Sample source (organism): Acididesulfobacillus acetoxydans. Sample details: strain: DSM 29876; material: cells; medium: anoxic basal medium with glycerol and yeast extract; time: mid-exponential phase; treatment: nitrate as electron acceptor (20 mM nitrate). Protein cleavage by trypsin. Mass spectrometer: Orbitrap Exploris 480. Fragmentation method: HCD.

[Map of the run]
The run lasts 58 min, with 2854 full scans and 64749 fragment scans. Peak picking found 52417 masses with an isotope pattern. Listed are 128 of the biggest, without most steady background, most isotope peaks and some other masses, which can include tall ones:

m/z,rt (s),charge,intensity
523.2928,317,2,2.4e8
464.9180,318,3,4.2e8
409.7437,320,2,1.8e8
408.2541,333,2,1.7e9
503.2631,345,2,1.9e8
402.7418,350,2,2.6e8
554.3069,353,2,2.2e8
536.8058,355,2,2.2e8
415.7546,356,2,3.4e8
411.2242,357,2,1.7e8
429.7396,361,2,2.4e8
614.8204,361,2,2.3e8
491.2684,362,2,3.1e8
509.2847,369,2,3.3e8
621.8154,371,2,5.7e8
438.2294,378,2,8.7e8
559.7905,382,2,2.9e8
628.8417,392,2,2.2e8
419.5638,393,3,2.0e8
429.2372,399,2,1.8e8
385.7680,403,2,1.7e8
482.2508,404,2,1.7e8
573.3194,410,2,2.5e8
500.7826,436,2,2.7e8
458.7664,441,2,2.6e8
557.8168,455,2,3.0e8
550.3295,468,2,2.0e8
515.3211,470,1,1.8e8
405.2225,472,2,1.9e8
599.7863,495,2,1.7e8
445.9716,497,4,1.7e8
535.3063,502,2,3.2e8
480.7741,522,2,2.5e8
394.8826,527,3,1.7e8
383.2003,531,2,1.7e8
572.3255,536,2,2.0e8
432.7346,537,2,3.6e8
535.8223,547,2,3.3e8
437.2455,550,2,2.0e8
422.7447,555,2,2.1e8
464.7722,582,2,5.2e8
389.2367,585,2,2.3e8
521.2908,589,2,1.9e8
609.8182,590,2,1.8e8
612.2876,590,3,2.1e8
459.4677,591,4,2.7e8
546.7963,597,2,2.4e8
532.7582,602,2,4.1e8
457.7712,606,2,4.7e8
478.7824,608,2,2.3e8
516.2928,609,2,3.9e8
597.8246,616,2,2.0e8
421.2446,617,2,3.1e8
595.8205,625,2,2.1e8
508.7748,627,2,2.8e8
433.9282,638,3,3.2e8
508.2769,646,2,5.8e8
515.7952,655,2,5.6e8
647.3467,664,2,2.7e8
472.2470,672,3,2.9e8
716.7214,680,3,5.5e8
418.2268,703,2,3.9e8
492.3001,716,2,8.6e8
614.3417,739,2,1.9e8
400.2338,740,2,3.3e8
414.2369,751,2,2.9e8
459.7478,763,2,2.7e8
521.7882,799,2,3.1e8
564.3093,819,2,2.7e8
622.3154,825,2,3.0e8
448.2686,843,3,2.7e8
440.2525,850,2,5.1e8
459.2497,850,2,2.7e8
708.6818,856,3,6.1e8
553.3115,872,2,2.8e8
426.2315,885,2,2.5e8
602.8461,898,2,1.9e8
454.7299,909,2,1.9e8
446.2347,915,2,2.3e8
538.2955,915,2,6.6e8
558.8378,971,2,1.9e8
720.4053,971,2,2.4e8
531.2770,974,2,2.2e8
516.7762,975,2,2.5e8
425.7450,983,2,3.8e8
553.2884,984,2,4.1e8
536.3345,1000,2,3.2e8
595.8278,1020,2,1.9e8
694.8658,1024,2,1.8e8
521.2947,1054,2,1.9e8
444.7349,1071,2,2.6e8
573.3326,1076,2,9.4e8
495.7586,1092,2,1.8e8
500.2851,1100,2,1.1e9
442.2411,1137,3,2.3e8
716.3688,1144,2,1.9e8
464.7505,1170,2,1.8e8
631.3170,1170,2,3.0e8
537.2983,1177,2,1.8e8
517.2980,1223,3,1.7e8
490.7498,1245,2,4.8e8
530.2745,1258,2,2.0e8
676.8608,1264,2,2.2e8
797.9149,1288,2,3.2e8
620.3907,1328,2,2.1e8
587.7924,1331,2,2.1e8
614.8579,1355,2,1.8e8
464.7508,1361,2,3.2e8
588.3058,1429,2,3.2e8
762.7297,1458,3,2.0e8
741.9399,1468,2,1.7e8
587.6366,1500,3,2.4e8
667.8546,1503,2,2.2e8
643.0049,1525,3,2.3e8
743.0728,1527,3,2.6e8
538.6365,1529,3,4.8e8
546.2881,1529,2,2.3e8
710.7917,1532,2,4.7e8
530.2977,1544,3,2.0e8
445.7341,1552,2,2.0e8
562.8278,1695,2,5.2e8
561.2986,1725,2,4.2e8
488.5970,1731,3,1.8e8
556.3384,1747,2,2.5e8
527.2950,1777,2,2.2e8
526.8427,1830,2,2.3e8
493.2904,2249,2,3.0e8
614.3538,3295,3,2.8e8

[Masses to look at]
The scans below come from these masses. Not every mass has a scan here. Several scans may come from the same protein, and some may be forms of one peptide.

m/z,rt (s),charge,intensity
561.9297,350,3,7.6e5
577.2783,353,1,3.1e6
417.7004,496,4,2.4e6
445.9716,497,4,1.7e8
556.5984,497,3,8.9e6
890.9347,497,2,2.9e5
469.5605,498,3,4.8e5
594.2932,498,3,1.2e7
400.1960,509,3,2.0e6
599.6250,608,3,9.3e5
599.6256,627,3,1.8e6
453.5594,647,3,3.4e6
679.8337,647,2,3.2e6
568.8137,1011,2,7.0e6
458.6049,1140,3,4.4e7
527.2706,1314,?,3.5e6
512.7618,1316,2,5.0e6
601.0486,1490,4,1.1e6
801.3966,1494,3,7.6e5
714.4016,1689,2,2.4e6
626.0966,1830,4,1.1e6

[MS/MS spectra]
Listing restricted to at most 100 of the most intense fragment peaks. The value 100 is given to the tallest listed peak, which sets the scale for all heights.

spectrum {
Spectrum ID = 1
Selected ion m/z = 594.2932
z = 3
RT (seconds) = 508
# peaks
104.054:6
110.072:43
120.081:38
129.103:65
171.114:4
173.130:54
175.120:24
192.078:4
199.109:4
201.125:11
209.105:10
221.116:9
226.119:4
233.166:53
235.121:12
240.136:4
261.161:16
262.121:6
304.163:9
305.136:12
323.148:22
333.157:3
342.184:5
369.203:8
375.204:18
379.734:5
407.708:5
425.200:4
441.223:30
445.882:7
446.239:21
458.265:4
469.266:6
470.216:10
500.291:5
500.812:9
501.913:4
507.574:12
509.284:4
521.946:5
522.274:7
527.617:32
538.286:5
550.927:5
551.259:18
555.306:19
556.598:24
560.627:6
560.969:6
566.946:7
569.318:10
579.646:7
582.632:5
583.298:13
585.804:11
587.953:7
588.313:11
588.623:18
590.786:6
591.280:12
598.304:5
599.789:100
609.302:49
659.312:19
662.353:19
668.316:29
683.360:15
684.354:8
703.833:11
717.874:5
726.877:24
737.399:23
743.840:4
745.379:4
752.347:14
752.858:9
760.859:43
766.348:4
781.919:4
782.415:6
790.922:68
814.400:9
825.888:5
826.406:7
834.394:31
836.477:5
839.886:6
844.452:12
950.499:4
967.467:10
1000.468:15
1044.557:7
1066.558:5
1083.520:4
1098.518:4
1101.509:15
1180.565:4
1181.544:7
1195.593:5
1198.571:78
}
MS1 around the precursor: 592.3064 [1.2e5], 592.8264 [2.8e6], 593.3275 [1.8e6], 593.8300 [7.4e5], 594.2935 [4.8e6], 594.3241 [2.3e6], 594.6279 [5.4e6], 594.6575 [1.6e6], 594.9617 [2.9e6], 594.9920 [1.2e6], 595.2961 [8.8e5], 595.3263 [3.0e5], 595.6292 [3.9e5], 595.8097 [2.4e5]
Top hit: LFNAHPTGEMNKHER
Match confidence: confident, 99%
Source protein: succinate dehydrogenase (DEACI_2531, A0A8S0WZ93)
Assigned peaks: 104.05 immonium M, 110.07 immonium H, 120.08 immonium F, 171.11 internal PT-28, 175.12 y1, 199.11 internal PT, 209.11 internal AH, 221.12 y3^2+, 233.17 a2, 235.12 internal HP, 261.16 b2, 262.12 internal FN, 304.16 y2, 323.15 internal NAH, 333.16 internal FNA, 342.18 y5^2+, 375.20 b3, 407.71 y6^2+, 441.22 y3, 446.24 b4, 470.22 internal FNAH, 507.57 y13^3+, 551.26 y9^2+, 555.31 a5, 556.60 y14^3+, 569.32 y4, 583.30 b5, 588.62 parent-17^3+, 590.79 y10-18^2+, 591.28 y10-17^2+, 599.79 y10^2+, 659.31 y11-18^2+, 668.32 y11^2+, 683.36 y5, 703.83 y12^2+, 752.35 y13-17^2+, 760.86 y13^2+, 814.40 y6, 825.89 y14-17^2+, 834.39 y14^2+, 967.47 b9, 1000.47 y8, 1098.52 b10, 1101.51 y9, 1180.57 y10-18, 1181.54 y10-17, 1198.57 y10
Likely co-fragmented peptide: TVKEKEETVKYAAER/3 at m/z 594.32, with 201.13 b2, 458.27 b4, 609.30 y5, 737.40 y6, 1044.56 b9, 1066.56 y9, 1195.59 y10

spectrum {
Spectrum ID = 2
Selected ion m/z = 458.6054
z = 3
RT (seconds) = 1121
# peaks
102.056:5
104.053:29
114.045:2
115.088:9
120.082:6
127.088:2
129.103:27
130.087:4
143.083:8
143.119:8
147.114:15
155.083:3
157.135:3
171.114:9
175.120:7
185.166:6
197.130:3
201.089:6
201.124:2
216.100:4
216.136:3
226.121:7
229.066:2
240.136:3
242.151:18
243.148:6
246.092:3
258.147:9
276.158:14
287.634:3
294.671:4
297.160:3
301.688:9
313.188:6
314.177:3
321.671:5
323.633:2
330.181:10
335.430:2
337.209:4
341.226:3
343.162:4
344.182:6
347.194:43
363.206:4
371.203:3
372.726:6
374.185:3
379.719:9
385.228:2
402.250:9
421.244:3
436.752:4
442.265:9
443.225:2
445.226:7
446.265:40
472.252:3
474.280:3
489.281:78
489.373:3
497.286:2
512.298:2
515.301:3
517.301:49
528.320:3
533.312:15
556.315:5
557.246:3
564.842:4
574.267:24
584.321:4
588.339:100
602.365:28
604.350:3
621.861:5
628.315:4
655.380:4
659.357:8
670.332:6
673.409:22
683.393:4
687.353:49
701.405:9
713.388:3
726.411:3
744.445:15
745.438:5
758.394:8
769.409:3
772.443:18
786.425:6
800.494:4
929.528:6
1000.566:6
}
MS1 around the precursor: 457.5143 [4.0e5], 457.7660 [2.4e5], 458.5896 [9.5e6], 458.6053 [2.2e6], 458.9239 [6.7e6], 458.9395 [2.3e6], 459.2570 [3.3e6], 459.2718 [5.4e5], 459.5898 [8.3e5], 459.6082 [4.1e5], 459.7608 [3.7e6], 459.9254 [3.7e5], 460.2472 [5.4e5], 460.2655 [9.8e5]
Top hit: SKFIGPAAISQVR
Match confidence: confident, 99%
Source protein: succinate dehydrogenase (DEACI_2531, A0A8S0WZ93)
Assigned peaks: 120.08 immonium F, 175.12 y1, 216.14 b2, 226.12 internal GPA, 240.14 internal PAA, 297.16 internal GPAA, 301.69 y5^2+, 337.21 y6^2+, 363.21 b3, 372.73 y7^2+, 385.23 y3-17, 402.25 y3, 472.25 y4-17, 489.28 y4, 515.30 b5-18, 533.31 b5, 602.37 y5, 673.41 y6, 683.39 b7-18, 701.41 b7, 744.45 y7, 772.44 b8
Likely co-fragmented peptide: MNKAELVAAVAEK/3 at m/z 458.59, with 147.11 y1, 246.09 b2, 276.16 y2, 347.19 y3, 445.23 b4, 446.27 y4, 517.30 y5, 574.27 b5, 588.34 y6, 687.35 b6, 786.43 b7, 800.49 y8

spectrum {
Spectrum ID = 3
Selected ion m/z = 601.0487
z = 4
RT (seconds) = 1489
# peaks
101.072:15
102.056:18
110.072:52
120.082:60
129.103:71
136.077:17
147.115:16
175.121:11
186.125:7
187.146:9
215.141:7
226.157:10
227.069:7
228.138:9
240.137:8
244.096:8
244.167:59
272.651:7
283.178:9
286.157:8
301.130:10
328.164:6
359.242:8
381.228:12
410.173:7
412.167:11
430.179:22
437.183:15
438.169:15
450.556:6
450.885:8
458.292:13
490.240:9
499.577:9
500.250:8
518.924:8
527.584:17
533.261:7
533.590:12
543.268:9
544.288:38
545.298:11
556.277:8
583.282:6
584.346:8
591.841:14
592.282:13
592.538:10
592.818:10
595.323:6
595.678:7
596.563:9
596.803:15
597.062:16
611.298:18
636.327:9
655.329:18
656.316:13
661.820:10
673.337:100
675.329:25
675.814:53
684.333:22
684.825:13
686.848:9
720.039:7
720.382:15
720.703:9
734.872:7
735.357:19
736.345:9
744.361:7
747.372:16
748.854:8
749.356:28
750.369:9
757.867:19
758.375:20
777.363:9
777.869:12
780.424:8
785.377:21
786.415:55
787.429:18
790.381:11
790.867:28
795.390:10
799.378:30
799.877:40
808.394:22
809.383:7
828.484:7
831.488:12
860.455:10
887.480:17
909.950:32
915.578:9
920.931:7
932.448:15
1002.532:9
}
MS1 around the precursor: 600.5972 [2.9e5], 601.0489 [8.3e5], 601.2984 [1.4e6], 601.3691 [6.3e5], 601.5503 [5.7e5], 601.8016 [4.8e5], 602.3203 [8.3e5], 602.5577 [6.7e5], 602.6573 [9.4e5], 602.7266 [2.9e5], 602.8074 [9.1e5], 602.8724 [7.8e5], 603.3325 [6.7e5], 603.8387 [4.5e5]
Top hit: QDGPGKPSRWEEFTIEYHPK
Match confidence: confident, 99%
Source protein: succinate dehydrogenase (DEACI_2531, A0A8S0WZ93)
Assigned peaks: 101.07 a1, 102.06 immonium E, 110.07 immonium H, 120.08 immonium F, 129.10 y1-18, 136.08 immonium Y, 147.12 y1, 186.13 internal GK, 187.15 internal TI-28, 215.14 internal TI, 226.16 y2-18, 227.07 b2-17, 244.10 b2, 244.17 y2, 272.65 y4^2+, 283.18 internal PGK, 301.13 internal YH, 328.16 y5-18^2+, 381.23 y3, 412.17 internal EYH-18, 430.18 internal EYH, 437.18 b5-18, 438.17 b5-17, 544.29 y4, 583.28 b6, 596.80 parent-17^4+, 611.30 b11-17^2+, 655.33 y5-18, 656.32 y5-17, 673.34 y5, 675.33 b12-18^2+, 675.81 b12-17^2+, 684.33 b12^2+, 720.04 y18^3+, 748.85 b13-18^2+, 749.36 b8-18, 757.87 b13^2+, 758.38 y19^3+, 786.42 y6, 799.38 b14-18^2+, 799.88 b14-17^2+, 808.39 b14^2+, 809.38 y12-17^2+, 887.48 y7, 909.95 y14^2+, 920.93 b16-17^2+, 1002.53 y16^2+

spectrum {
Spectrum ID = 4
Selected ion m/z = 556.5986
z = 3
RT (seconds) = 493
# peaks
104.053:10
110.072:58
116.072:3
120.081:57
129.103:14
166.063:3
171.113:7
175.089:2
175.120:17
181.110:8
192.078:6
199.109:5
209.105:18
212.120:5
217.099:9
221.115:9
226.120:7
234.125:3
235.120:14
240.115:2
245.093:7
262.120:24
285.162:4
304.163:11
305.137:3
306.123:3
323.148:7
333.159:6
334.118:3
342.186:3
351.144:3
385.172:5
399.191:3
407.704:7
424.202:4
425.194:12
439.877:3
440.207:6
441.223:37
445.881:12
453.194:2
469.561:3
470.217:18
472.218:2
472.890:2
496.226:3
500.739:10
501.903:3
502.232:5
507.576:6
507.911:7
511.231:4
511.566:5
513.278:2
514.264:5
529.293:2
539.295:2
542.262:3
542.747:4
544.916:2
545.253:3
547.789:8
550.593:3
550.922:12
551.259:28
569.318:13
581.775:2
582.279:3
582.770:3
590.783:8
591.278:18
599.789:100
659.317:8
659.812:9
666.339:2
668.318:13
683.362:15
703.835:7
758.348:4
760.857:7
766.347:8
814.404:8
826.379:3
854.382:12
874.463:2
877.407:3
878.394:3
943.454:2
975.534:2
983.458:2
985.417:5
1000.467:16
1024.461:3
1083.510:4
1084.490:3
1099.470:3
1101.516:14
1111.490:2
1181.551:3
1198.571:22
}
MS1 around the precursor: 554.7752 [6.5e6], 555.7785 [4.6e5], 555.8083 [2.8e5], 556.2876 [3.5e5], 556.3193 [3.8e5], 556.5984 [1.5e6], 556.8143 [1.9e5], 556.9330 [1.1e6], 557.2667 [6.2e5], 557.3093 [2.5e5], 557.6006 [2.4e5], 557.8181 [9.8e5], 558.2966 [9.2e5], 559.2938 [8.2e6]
Relative to scan 1, the neutral mass is about 113.08 Da lighter. The two peak together, so the shorter may have broken off the longer in the ion source. Recurring here: scan 1's y8, y9, y9^2+, y10, y10^2+, y12^2+, y13^2+ and y13^3+. Moved by the same mass: that scan's b3 to 262.12 (b2 here), b4 to 333.16 (b3 here), b5 to 470.22 (b4 here), b9 to 854.38 (b8 here), b10 to 985.42 (b9 here).
Top hit: FNAHPTGEMNKHER
Match confidence: confident, 99%
Source protein: succinate dehydrogenase (DEACI_2531, A0A8S0WZ93)
Assigned peaks: 104.05 immonium M, 110.07 immonium H, 120.08 immonium F, 171.11 internal PT-28, 175.12 y1, 181.11 internal AH-28, 199.11 internal PT, 209.11 internal AH, 221.12 y3^2+, 234.13 a2, 235.12 internal HP, 245.09 b2-17, 262.12 b2, 285.16 y4^2+, 304.16 y2, 323.15 internal NAH, 333.16 b3, 342.19 y5^2+, 385.17 internal PTGE, 399.19 y6-17^2+, 407.70 y6^2+, 441.22 y3, 445.88 y11^3+, 453.19 b4-17, 469.56 y12^3+, 470.22 b4, 500.74 y8^2+, 507.58 y13^3+, 507.91 y13^3+ M+1, 542.26 y9-18^2+, 542.75 y9-17^2+, 550.59 parent-18^3+, 550.92 parent-17^3+, 551.26 y9^2+, 569.32 y4, 590.78 y10-18^2+, 591.28 y10-17^2+, 599.79 y10^2+, 659.32 y11-18^2+, 659.81 y11-17^2+, 666.34 y5-17, 668.32 b6, 683.36 y5, 703.84 y12^2+, 760.86 y13^2+, 814.40 y6, 854.38 b8, 943.45 y7, 985.42 b9, 1000.47 y8, 1083.51 y9-18, 1084.49 y9-17, 1099.47 b10, 1101.52 y9, 1181.55 y10-17, 1198.57 y10

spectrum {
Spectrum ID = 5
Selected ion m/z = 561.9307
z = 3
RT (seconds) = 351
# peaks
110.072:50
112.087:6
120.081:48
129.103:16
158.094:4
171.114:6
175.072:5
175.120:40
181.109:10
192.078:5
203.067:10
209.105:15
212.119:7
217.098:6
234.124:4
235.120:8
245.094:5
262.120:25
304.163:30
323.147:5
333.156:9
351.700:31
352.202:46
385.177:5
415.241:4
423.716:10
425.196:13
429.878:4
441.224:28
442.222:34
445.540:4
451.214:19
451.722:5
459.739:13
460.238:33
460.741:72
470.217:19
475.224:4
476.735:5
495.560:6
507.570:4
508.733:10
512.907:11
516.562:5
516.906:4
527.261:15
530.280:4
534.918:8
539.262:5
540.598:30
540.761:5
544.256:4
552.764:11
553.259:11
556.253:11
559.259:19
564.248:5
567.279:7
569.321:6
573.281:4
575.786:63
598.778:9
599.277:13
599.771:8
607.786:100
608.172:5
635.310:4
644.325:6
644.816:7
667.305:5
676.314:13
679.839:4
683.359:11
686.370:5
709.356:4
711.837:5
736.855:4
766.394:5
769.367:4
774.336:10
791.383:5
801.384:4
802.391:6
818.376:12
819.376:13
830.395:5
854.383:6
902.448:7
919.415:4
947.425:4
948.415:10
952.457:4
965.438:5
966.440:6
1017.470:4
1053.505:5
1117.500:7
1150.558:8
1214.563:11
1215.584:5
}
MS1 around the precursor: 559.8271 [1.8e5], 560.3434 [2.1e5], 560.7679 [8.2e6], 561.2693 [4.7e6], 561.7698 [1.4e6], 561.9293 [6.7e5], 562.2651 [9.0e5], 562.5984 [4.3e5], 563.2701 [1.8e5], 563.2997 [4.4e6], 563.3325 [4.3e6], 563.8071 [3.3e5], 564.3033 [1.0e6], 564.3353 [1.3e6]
Compared with scan 4, the neutral mass is about 16.00 Da heavier. Shared peaks include scan 4's b3, b4, b8, y1, y2, y3, y4 and y5. Moved by the same mass, divided by the ion's charge: scan 4's y6 to 830.40, y8^2+ to 508.73, y9 to 1117.50, y9^2+ to 559.26, y10 to 1214.56.
Top hit: FNAHPTGEM(ox)NKHER
Match confidence: confident, 99%
Source protein: succinate dehydrogenase (DEACI_2531, A0A8S0WZ93)
Assigned peaks: 110.07 immonium H, 112.09 immonium R-17, 120.08 immonium F, 158.09 y1-17, 175.12 y1, 234.12 a2, 245.09 b2-17, 262.12 b2, 304.16 y2, 323.15 internal NAH, 333.16 b3, 385.18 internal PTGE, 441.22 y3, 442.22 a4, 451.21 y11^3+, 470.22 b4, 476.74 y8-64^2+, 508.73 y8^2+, 512.91 y13^3+, 527.26 y9-64^2+, 540.60 parent-64^3+, 556.25 parent-17^3+, 559.26 y9^2+, 569.32 y4, 575.79 y10-64^2+, 598.78 y10-18^2+, 599.28 y10-17^2+, 607.79 y10^2+, 667.31 y11-18^2+, 676.31 y11^2+, 679.84 y12-64^2+, 683.36 y5, 711.84 y12^2+, 766.39 y6-64, 830.40 y6, 854.38 b8, 1053.51 y9-64, 1117.50 y9, 1150.56 y10-64, 1214.56 y10

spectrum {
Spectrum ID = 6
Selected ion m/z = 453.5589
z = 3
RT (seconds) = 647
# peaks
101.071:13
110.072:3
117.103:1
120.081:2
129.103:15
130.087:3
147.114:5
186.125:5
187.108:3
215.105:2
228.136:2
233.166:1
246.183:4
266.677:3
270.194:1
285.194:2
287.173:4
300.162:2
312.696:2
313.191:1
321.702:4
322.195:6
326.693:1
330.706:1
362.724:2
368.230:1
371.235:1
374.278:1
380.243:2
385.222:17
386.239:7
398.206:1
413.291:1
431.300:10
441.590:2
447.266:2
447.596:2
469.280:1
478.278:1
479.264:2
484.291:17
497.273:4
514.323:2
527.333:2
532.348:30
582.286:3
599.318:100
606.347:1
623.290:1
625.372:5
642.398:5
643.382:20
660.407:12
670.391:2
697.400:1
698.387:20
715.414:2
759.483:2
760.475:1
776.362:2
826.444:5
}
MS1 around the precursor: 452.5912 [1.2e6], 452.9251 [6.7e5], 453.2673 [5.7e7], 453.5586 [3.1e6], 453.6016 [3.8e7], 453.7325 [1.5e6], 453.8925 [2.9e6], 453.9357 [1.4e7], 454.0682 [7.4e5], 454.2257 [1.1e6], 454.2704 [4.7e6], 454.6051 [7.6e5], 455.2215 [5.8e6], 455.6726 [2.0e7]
Against scan 1, the neutral mass is about 422.20 Da lighter. Moved by the same mass, divided by the ion's charge: scan 1's y4 to 147.11 (y1 here), y10 to 776.36 (y7 here), y14^2+ to 623.29 (y11^2+ here).
Top hit: LFNAHPTGEMNK
Match confidence: fairly confident, 90%
Source protein: succinate dehydrogenase (DEACI_2531, A0A8S0WZ93)
Assigned peaks: 110.07 immonium H, 120.08 immonium F, 129.10 y1-18, 130.09 y1-17, 147.11 y1, 233.17 a2, 623.29 y11^2+, 776.36 y7
Likely co-fragmented peptide: RIDVDVQTGKVK/3 at m/z 453.27, with 246.18 y2, 270.19 b2, 374.28 y3, 385.22 b3, 431.30 y4, 484.29 b4, 532.35 y5, 599.32 b5, 660.41 y6, 698.39 b6, 826.44 b7

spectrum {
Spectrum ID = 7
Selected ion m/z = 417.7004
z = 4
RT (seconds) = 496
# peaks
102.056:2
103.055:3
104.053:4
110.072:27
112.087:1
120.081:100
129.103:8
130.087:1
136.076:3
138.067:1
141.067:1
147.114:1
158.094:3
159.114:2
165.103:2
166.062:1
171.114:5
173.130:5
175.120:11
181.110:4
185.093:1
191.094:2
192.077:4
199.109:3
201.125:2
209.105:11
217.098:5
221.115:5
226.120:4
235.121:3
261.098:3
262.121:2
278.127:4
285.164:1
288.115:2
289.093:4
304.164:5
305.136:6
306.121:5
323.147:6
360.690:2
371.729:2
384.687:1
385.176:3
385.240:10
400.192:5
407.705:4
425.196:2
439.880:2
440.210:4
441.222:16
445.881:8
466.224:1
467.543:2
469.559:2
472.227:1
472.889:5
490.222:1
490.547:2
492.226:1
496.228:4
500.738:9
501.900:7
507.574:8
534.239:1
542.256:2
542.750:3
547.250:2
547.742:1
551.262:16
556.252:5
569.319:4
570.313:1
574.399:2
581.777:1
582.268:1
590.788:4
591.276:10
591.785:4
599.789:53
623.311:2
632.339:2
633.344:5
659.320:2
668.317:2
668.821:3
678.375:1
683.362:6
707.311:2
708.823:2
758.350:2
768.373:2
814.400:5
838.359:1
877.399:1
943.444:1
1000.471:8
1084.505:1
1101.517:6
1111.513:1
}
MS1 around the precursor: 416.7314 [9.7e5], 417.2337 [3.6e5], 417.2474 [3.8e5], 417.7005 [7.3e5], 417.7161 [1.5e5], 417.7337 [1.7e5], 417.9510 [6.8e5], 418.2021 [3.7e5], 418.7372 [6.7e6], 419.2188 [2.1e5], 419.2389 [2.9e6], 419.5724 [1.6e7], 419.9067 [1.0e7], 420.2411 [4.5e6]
Same neutral mass as scan 4, at another charge and at about the same time. The peaks in common include scan 4's y8, y8^2+, y9, y9^2+, y10^2+, y11^3+, y12^3+ and y13^3+.
Top hit: FNAHPTGEMNKHER
Match confidence: confident, 99%
Source protein: succinate dehydrogenase (DEACI_2531, A0A8S0WZ93)
Assigned peaks: 102.06 immonium E, 104.05 immonium M, 110.07 immonium H, 112.09 immonium R-17, 120.08 immonium F, 158.09 y1-17, 171.11 internal PT-28, 175.12 y1, 181.11 internal AH-28, 199.11 internal PT, 209.11 internal AH, 221.12 y3^2+, 235.12 internal HP, 262.12 b2, 285.16 y4^2+, 304.16 y2, 323.15 internal NAH, 385.18 internal PTGE, 400.19 y10^3+, 407.71 y6^2+, 441.22 y3, 445.88 y11^3+, 469.56 y12^3+, 472.23 y7^2+, 492.23 y8-17^2+, 500.74 y8^2+, 507.57 y13^3+, 542.26 y9-18^2+, 542.75 y9-17^2+, 551.26 y9^2+, 569.32 y4, 590.79 y10-18^2+, 591.28 y10-17^2+, 599.79 y10^2+, 659.32 y11-18^2+, 668.32 b6, 683.36 y5, 814.40 y6, 943.44 y7, 1000.47 y8, 1101.52 y9

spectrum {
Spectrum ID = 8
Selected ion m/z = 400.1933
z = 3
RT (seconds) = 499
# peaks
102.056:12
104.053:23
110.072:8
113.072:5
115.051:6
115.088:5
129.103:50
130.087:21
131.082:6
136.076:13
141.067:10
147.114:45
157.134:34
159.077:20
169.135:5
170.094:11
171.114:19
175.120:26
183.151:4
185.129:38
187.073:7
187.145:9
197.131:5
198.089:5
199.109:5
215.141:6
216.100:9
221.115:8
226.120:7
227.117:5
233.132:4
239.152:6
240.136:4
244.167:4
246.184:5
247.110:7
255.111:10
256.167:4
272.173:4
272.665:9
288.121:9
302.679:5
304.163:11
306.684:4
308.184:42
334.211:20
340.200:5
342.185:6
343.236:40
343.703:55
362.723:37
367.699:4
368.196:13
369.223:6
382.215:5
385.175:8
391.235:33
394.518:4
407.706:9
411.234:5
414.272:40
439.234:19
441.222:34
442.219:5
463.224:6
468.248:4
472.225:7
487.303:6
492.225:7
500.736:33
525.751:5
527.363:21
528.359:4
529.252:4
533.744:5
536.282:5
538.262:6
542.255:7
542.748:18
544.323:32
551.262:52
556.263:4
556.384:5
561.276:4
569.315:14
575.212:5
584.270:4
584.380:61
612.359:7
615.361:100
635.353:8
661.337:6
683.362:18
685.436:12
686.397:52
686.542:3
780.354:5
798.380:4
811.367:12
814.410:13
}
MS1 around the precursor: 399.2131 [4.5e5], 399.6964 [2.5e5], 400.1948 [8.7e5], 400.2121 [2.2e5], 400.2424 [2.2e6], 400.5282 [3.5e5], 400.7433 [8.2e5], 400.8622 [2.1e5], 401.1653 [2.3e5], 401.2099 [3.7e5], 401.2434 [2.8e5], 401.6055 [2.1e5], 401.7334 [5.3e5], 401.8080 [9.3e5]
Compared with scan 7, this peptide measures about 469.21 Da lighter. Recurring here: that scan's y3^2+, y4, y5, y6, y6^2+, y7^2+, y8^2+ and y9^2+. Moved by the same mass: scan 7's b6 to 199.11 (b2 here).
Top hit: PTGEMNKHER
Match confidence: confident, 99%
Source protein: succinate dehydrogenase (DEACI_2531, A0A8S0WZ93)
Assigned peaks: 102.06 immonium E, 104.05 immonium M, 110.07 immonium H, 171.11 a2, 175.12 y1, 199.11 b2, 221.12 y3^2+, 288.12 internal TGE, 304.16 y2, 342.19 y5^2+, 385.18 b4, 394.52 parent-17^3+, 407.71 y6^2+, 441.22 y3, 463.22 y7-18^2+, 472.23 y7^2+, 492.23 y8-17^2+, 500.74 y8^2+, 542.26 y9-18^2+, 542.75 y9-17^2+, 551.26 y9^2+, 569.32 y4, 683.36 y5, 814.41 y6

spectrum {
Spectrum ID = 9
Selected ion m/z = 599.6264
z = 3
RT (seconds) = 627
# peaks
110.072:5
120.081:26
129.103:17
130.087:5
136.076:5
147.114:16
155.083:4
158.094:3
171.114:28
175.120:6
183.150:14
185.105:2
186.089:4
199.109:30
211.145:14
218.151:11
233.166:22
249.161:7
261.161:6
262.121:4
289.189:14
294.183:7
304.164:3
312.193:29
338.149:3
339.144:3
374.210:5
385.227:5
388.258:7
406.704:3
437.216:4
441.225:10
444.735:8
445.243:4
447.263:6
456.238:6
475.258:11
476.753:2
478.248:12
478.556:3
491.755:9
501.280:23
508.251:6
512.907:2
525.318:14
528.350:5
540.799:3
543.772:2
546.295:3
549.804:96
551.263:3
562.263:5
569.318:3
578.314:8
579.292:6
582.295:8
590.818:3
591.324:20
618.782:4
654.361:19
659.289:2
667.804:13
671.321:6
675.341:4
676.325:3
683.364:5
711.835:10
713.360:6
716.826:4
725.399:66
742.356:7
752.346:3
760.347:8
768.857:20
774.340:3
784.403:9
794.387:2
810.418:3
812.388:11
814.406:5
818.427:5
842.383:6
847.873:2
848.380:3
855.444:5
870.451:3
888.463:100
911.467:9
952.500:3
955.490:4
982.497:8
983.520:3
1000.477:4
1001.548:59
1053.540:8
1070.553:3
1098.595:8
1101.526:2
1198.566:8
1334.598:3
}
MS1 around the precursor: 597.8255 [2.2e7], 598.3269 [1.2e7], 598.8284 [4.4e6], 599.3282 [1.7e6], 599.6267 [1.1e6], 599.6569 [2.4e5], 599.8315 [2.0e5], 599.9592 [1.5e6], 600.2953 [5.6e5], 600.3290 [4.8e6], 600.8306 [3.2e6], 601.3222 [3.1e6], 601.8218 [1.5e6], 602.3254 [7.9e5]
Relative to scan 1, this peptide measures about 16.00 Da heavier. Shared peaks include scan 1's y3, y4, y5, y6, y8, y9, y9^2+ and y10. Moved by the same mass, divided by the ion's charge: scan 1's y11^2+ to 676.33, y12^2+ to 711.84, y13^2+ to 768.86, y13^3+ to 512.91, y14^2+ to 842.38.
Top hit: LFNAH(ox)PTGEMNKHER
Match confidence: fairly confident, 95%
Source protein: succinate dehydrogenase (DEACI_2531, A0A8S0WZ93)
Assigned peaks: 110.07 immonium H, 120.08 immonium F, 158.09 y1-17, 175.12 y1, 233.17 a2, 261.16 b2, 304.16 y2, 441.23 y3, 512.91 y13^3+, 551.26 y9^2+, 569.32 y4, 667.80 y11-17^2+, 676.33 y11^2+, 683.36 y5, 711.84 y12^2+, 760.35 y13-17^2+, 768.86 y13^2+, 814.41 y6, 842.38 y14^2+, 1000.48 y8, 1101.53 y9, 1198.57 y10, 1334.60 y11-17
Likely co-fragmented peptide: TPLYAEHVAAK/2 at m/z 600.33, with 147.11 y1, 199.11 b2, 218.15 y2, 289.19 y3, 312.19 b3, 388.26 y4, 475.26 b4, 525.32 y5, 546.30 b5, 654.36 y6, 675.34 b6, 725.40 y7, 888.46 y8, 911.47 b8, 1001.55 y9, 1053.54 b10, 1098.60 y10

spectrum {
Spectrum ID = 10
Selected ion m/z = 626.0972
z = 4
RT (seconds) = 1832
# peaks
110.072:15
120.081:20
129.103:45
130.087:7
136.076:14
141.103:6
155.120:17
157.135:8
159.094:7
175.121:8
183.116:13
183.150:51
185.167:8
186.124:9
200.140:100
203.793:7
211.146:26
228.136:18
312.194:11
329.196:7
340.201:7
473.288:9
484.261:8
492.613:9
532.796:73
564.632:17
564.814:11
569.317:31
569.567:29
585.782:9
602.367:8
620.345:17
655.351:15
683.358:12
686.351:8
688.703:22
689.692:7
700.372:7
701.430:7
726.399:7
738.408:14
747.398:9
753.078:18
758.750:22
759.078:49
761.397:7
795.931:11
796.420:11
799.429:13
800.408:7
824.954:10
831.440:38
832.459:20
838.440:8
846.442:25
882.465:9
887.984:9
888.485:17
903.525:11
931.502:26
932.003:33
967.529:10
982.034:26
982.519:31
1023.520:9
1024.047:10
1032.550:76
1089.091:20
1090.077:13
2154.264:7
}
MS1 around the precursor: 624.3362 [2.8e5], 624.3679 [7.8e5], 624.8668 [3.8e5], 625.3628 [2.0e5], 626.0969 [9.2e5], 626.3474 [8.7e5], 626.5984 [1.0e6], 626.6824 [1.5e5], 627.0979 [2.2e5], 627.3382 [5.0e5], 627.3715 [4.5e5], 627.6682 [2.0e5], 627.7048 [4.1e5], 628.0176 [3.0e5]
Top hit: NIPLTTSIADLNRETNKFALNR
Match confidence: confident, 99%
Source protein: succinate dehydrogenase (DEACI_2531, A0A8S0WZ93)
Assigned peaks: 120.08 immonium F, 175.12 y1, 200.14 a2, 228.14 b2, 312.19 internal PLT, 473.29 y4, 492.61 y12^3+, 569.32 y20^4+, 569.57 y20^4+ M+1, 620.35 y5, 688.70 y18^3+, 726.40 y19^3+, 738.41 y12^2+, 758.75 y20^3+, 759.08 y20^3+ M+1, 761.40 b14-17^2+, 795.93 y13^2+, 831.44 y14^2+, 887.98 y15^2+, 888.49 y15^2+ M+1, 931.50 y16^2+, 932.00 y16^2+ M+1, 982.03 y17^2+, 1024.05 y18-17^2+, 1032.55 y18^2+, 1089.09 y19^2+

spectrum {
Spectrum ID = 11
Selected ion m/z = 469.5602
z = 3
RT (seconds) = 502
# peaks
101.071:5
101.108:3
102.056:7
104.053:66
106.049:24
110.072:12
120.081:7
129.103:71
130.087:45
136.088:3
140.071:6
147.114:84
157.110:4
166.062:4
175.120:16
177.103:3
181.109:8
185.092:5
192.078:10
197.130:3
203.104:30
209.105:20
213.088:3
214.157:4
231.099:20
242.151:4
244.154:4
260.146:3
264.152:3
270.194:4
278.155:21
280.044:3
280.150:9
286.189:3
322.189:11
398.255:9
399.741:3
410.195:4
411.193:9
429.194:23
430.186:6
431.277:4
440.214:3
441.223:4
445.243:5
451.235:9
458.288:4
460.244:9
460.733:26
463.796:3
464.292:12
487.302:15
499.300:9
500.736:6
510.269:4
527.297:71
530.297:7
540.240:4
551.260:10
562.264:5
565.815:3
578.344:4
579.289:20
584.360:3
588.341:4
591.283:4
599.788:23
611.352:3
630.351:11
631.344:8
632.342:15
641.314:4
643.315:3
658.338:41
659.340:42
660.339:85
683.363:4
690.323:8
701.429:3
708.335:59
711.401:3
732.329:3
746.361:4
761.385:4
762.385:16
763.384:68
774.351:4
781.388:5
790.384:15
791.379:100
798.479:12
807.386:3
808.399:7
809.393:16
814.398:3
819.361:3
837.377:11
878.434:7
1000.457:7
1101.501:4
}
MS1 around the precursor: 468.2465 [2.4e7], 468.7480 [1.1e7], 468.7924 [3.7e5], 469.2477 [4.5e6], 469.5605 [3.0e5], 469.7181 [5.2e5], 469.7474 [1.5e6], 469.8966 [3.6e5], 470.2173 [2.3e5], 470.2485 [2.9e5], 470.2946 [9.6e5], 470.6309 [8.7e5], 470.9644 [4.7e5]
Against scan 8, the neutral mass is about 208.10 Da heavier. Shared peaks include that scan's y1, y3, y5, y6, y8^2+ and y9^2+.
Top hit: AHPTGEMNKHER
Match confidence: leaning, 80%
Source protein: succinate dehydrogenase (DEACI_2531, A0A8S0WZ93), if the peptide is right
Assigned peaks: 101.11 immonium K, 102.06 immonium E, 104.05 immonium M, 110.07 immonium H, 157.11 y1-18, 175.12 y1, 181.11 a2, 209.11 b2, 441.22 y3, 500.74 y8^2+, 551.26 y9^2+, 591.28 y10-17^2+, 599.79 y10^2+, 683.36 y5, 814.40 y6, 1000.46 y8, 1101.50 y9

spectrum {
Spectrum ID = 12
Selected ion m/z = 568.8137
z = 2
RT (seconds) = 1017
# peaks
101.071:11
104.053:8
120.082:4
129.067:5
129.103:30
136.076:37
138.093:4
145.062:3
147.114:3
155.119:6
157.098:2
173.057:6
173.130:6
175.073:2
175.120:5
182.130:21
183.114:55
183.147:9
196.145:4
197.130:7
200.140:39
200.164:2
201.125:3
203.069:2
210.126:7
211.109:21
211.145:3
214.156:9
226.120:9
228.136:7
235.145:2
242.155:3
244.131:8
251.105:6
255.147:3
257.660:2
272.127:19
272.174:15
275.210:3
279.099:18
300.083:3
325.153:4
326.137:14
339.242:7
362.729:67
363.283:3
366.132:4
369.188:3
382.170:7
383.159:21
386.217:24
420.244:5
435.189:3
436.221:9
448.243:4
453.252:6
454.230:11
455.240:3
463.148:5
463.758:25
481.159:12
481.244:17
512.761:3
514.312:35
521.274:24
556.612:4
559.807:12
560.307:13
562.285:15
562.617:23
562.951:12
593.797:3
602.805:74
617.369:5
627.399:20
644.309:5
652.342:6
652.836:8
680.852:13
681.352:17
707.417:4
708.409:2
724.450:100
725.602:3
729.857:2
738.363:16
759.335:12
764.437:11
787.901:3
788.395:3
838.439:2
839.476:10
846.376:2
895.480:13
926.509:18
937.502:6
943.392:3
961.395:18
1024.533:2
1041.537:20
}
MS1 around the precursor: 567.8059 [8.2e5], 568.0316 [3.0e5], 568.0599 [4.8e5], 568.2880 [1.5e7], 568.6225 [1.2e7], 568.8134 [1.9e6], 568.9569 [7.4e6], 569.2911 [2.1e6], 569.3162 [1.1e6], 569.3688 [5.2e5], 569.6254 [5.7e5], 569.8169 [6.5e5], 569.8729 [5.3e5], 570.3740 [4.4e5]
Top hit: QIMFDNLKK
Match confidence: fairly confident, 90%
Source protein: succinate dehydrogenase (DEACI_2531, A0A8S0WZ93)
Assigned peaks: 101.07 a1, 104.05 immonium M, 120.08 immonium F, 129.10 y1-18, 147.11 y1, 214.16 a2, 242.16 b2, 275.21 y2, 448.24 y7^2+, 559.81 parent-18^2+, 560.31 parent-17^2+, 617.37 y5, 764.44 y6, 895.48 y7
Likely co-fragmented peptide: QVDGVYDSDPLKNPR/3 at m/z 568.29, with 175.12 y1, 228.14 b2, 272.17 y2, 386.22 y3, 514.31 y4, 627.40 y5, 724.45 y6, 839.48 y7, 926.51 y8, 1041.54 y9

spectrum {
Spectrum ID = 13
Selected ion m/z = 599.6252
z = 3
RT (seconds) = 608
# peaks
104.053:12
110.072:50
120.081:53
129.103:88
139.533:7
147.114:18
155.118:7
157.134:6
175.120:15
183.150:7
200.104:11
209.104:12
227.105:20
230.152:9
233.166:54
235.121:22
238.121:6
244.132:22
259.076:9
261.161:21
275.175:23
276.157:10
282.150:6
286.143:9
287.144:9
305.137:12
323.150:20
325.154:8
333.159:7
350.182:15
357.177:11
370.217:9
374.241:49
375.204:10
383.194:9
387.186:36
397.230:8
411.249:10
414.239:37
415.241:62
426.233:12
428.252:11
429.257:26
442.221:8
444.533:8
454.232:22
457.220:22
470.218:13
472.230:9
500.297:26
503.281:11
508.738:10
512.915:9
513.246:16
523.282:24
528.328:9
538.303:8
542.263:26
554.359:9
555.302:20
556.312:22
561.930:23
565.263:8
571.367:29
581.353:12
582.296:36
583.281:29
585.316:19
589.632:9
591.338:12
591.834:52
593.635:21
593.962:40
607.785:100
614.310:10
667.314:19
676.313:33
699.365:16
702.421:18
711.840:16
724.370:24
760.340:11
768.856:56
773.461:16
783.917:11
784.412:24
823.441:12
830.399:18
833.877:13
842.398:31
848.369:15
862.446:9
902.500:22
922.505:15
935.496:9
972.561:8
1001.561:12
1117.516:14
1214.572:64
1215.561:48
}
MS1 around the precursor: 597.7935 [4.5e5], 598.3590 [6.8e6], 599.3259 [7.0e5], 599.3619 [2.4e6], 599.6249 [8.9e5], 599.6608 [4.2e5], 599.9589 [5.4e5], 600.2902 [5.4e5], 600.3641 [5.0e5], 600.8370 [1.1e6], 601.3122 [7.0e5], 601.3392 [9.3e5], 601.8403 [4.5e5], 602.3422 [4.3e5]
Same precursor as scan 9 and at about the same time. A modification may sit on another residue here, which would move the fragments between the two sites. Shared peaks include scan 9's b2, y1, y11^2+, y12^2+, y13^2+ and y14^2+.
Top hit: LFNAHPTGEMNKH(ox)ER
Match confidence: fairly confident, 90%
Competing matches: LFNAHPTGEM(ox)NKHER [doubtful, 5%]
The doubt is over which residue is modified.
Source protein: succinate dehydrogenase (DEACI_2531, A0A8S0WZ93)
Assigned peaks, assuming the first: 104.05 immonium M, 110.07 immonium H, 120.08 immonium F, 175.12 y1, 233.17 a2, 261.16 b2, 323.15 internal NAH, 333.16 internal FNA, 350.18 y5^2+, 375.20 b3, 457.22 y3, 470.22 internal FNAH, 508.74 y8^2+, 561.93 y14^3+, 585.32 y4, 593.96 parent-17^3+, 607.79 y10^2+, 667.31 y11-18^2+, 676.31 y11^2+, 699.37 y5, 711.84 y12^2+, 760.34 y13-17^2+, 768.86 y13^2+, 830.40 y6, 833.88 y14-17^2+, 842.40 y14^2+, 1117.52 y9, 1214.57 y10

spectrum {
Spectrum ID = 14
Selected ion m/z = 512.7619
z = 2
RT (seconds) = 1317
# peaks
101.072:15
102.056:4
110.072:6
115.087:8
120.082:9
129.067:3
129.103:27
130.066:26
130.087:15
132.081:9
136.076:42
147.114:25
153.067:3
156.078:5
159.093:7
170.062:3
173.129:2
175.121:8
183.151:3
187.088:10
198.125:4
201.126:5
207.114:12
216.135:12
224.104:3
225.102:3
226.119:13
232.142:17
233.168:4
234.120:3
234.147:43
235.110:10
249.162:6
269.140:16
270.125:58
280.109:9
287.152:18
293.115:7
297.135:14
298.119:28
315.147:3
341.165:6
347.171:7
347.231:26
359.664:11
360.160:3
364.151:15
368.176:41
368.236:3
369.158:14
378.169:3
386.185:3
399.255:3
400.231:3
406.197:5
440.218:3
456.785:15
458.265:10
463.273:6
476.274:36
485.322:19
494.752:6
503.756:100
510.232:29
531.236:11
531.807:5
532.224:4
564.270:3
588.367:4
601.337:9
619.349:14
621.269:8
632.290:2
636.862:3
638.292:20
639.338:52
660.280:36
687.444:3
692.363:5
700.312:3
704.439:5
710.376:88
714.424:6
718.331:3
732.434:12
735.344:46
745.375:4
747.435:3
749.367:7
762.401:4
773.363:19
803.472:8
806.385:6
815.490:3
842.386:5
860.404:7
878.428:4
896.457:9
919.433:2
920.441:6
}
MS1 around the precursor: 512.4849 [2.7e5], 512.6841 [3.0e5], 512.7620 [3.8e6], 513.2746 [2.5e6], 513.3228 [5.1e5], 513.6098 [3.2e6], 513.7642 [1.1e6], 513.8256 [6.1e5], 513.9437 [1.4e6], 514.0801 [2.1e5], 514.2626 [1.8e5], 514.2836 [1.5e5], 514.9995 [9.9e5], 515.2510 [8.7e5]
Top hit: QWAYELSK
Match confidence: confident, 99%
Source protein: succinate dehydrogenase (DEACI_2531, A0A8S0WZ93)
Assigned peaks: 101.07 a1, 102.06 immonium E, 129.10 y1-18, 130.09 y1-17, 136.08 immonium Y, 147.11 y1, 159.09 immonium W, 173.13 internal LS-28, 201.13 internal LS, 207.11 internal AY-28, 216.14 y2-18, 234.15 y2, 235.11 internal AY, 287.15 a2, 293.12 internal YE, 297.14 b2-18, 298.12 b2-17, 315.15 b2, 347.23 y3, 364.15 internal AYE, 368.18 b3-18, 369.16 b3-17, 386.19 b3, 406.20 internal YEL, 440.22 y7-17^2+, 458.27 y4-18, 476.27 y4, 503.76 parent-18^2+, 531.24 b4-18, 532.22 b4-17, 639.34 y5, 660.28 b5-18, 692.36 y6-18, 710.38 y6, 773.36 b6-18, 860.40 b7-18, 896.46 y7
Likely co-fragmented peptide: KLFETIAPQYDGR/3 at m/z 513.28, with 175.12 y1, 232.14 y2, 347.17 y3, 510.23 y4, 619.35 b5, 638.29 y5, 732.43 b6, 735.34 y6, 803.47 b7, 806.39 y7

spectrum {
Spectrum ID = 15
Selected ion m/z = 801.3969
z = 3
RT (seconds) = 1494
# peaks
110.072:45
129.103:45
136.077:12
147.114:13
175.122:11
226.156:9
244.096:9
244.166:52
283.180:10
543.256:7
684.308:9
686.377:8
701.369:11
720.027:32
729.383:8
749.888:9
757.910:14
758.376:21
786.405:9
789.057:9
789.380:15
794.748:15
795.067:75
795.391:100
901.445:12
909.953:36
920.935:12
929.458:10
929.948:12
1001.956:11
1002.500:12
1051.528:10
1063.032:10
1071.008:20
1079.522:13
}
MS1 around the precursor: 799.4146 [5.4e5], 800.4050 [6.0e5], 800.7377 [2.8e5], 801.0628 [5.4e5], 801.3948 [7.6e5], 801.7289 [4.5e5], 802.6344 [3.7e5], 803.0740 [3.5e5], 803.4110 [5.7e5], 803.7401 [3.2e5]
Top hit: QDGPGKPSRWEEFTIEYHPK isolated at M+1
Match confidence: fairly confident, 90%
Source protein: succinate dehydrogenase (DEACI_2531, A0A8S0WZ93)
Assigned peaks: 110.07 immonium H, 129.10 y1-18, 136.08 immonium Y, 147.11 y1, 226.16 y2-18, 244.10 b2, 244.17 y2, 283.18 internal PGK, 543.26 internal IEYH, 684.31 b12^2+, 758.38 y19^3+, 786.41 y6, 795.07 parent-18^3+, 795.39 parent-17^3+, 901.45 y14-17^2+, 909.95 y14^2+, 920.94 b16-17^2+, 929.46 b16^2+, 1001.96 b17-18^2+, 1002.50 y16^2+, 1071.01 b18-17^2+, 1079.52 b18^2+

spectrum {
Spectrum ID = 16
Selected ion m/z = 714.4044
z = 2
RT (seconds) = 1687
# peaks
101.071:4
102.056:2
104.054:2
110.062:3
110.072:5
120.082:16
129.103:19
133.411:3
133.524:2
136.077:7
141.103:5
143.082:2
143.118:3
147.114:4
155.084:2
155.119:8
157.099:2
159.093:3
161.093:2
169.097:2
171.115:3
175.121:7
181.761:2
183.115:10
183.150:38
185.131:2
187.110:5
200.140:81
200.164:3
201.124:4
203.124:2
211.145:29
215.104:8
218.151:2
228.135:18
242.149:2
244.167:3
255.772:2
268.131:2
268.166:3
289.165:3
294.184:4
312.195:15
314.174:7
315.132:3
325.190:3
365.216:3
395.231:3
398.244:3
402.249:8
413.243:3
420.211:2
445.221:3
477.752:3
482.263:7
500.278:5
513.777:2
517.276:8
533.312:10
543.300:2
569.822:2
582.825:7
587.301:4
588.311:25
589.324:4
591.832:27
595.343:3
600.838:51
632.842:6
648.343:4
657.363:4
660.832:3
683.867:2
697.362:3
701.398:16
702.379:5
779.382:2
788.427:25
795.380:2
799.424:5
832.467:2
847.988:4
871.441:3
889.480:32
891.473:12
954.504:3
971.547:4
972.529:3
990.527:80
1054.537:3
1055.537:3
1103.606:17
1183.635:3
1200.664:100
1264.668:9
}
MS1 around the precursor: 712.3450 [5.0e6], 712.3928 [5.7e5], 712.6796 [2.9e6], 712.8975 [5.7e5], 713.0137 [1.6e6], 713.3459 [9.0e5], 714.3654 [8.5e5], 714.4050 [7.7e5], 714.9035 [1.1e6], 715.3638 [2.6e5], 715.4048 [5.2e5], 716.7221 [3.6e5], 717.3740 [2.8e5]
Top hit: NIPLTTSIADLNR
Match confidence: confident, 99%
Source protein: succinate dehydrogenase (DEACI_2531, A0A8S0WZ93)
Assigned peaks: 175.12 y1, 183.12 internal SI-18, 183.15 internal IP-28, 185.13 internal IA, 200.14 a2, 201.12 internal SI, 211.15 internal IP, 228.14 b2, 289.17 y2, 294.18 internal PLT-18, 312.20 internal PLT, 325.19 b3, 402.25 y3, 413.24 internal PLTT, 500.28 internal PLTTS, 517.28 y4, 543.30 y10-18^2+, 588.31 y5, 591.83 y11-18^2+, 600.84 y11^2+, 701.40 y6, 788.43 y7, 889.48 y8, 972.53 y9-18, 990.53 y9, 1103.61 y10, 1183.64 y11-17, 1200.66 y11
Likely co-fragmented peptide: DVVMVGSSTPLYPEAFKGSR/3 at m/z 714.04, with 215.10 b2, 314.17 b3, 891.47 y8, 1054.54 y9, 1264.67 y11

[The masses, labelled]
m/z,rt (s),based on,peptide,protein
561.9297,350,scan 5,FNAHPTGEM(ox)NKHER,succinate dehydrogenase (A0A8S0WZ93)
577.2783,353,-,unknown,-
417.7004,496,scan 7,FNAHPTGEMNKHER,succinate dehydrogenase (A0A8S0WZ93)
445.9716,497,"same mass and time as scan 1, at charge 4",LFNAHPTGEMNKHER,succinate dehydrogenase (A0A8S0WZ93)
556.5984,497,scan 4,FNAHPTGEMNKHER,succinate dehydrogenase (A0A8S0WZ93)
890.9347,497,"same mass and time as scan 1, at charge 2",LFNAHPTGEMNKHER,succinate dehydrogenase (A0A8S0WZ93)
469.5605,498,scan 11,AHPTGEMNKHER (uncertain),"succinate dehydrogenase (A0A8S0WZ93), if the peptide is right"
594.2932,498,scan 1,LFNAHPTGEMNKHER,succinate dehydrogenase (A0A8S0WZ93)
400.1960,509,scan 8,PTGEMNKHER,succinate dehydrogenase (A0A8S0WZ93)
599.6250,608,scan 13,LFNAHPTGEMNKH(ox)ER (site uncertain),succinate dehydrogenase (A0A8S0WZ93)
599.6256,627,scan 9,LFNAH(ox)PTGEMNKHER,succinate dehydrogenase (A0A8S0WZ93)
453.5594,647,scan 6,LFNAHPTGEMNK,succinate dehydrogenase (A0A8S0WZ93)
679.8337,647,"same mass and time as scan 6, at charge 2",LFNAHPTGEMNK,succinate dehydrogenase (A0A8S0WZ93)
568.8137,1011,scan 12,QIMFDNLKK,succinate dehydrogenase (A0A8S0WZ93)
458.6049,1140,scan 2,SKFIGPAAISQVR,succinate dehydrogenase (A0A8S0WZ93)
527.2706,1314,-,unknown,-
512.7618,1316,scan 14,QWAYELSK,succinate dehydrogenase (A0A8S0WZ93)
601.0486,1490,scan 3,QDGPGKPSRWEEFTIEYHPK,succinate dehydrogenase (A0A8S0WZ93)
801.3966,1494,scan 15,QDGPGKPSRWEEFTIEYHPK isolated at M+1,succinate dehydrogenase (A0A8S0WZ93)
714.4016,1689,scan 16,NIPLTTSIADLNR,succinate dehydrogenase (A0A8S0WZ93)
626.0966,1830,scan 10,NIPLTTSIADLNRETNKFALNR,succinate dehydrogenase (A0A8S0WZ93)

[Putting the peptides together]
- Scans 1, 2, 3, 4, 5, 6, 7, 8, 9, 10, 12, 13, 14, 15 and 16: 10 peptides of succinate dehydrogenase (DEACI_2531, A0A8S0WZ93). These scans cover residues 14-33, 114-122, 147-154, 172-199 and 225-246 of its 250 residues. Scan 11 may belong here too.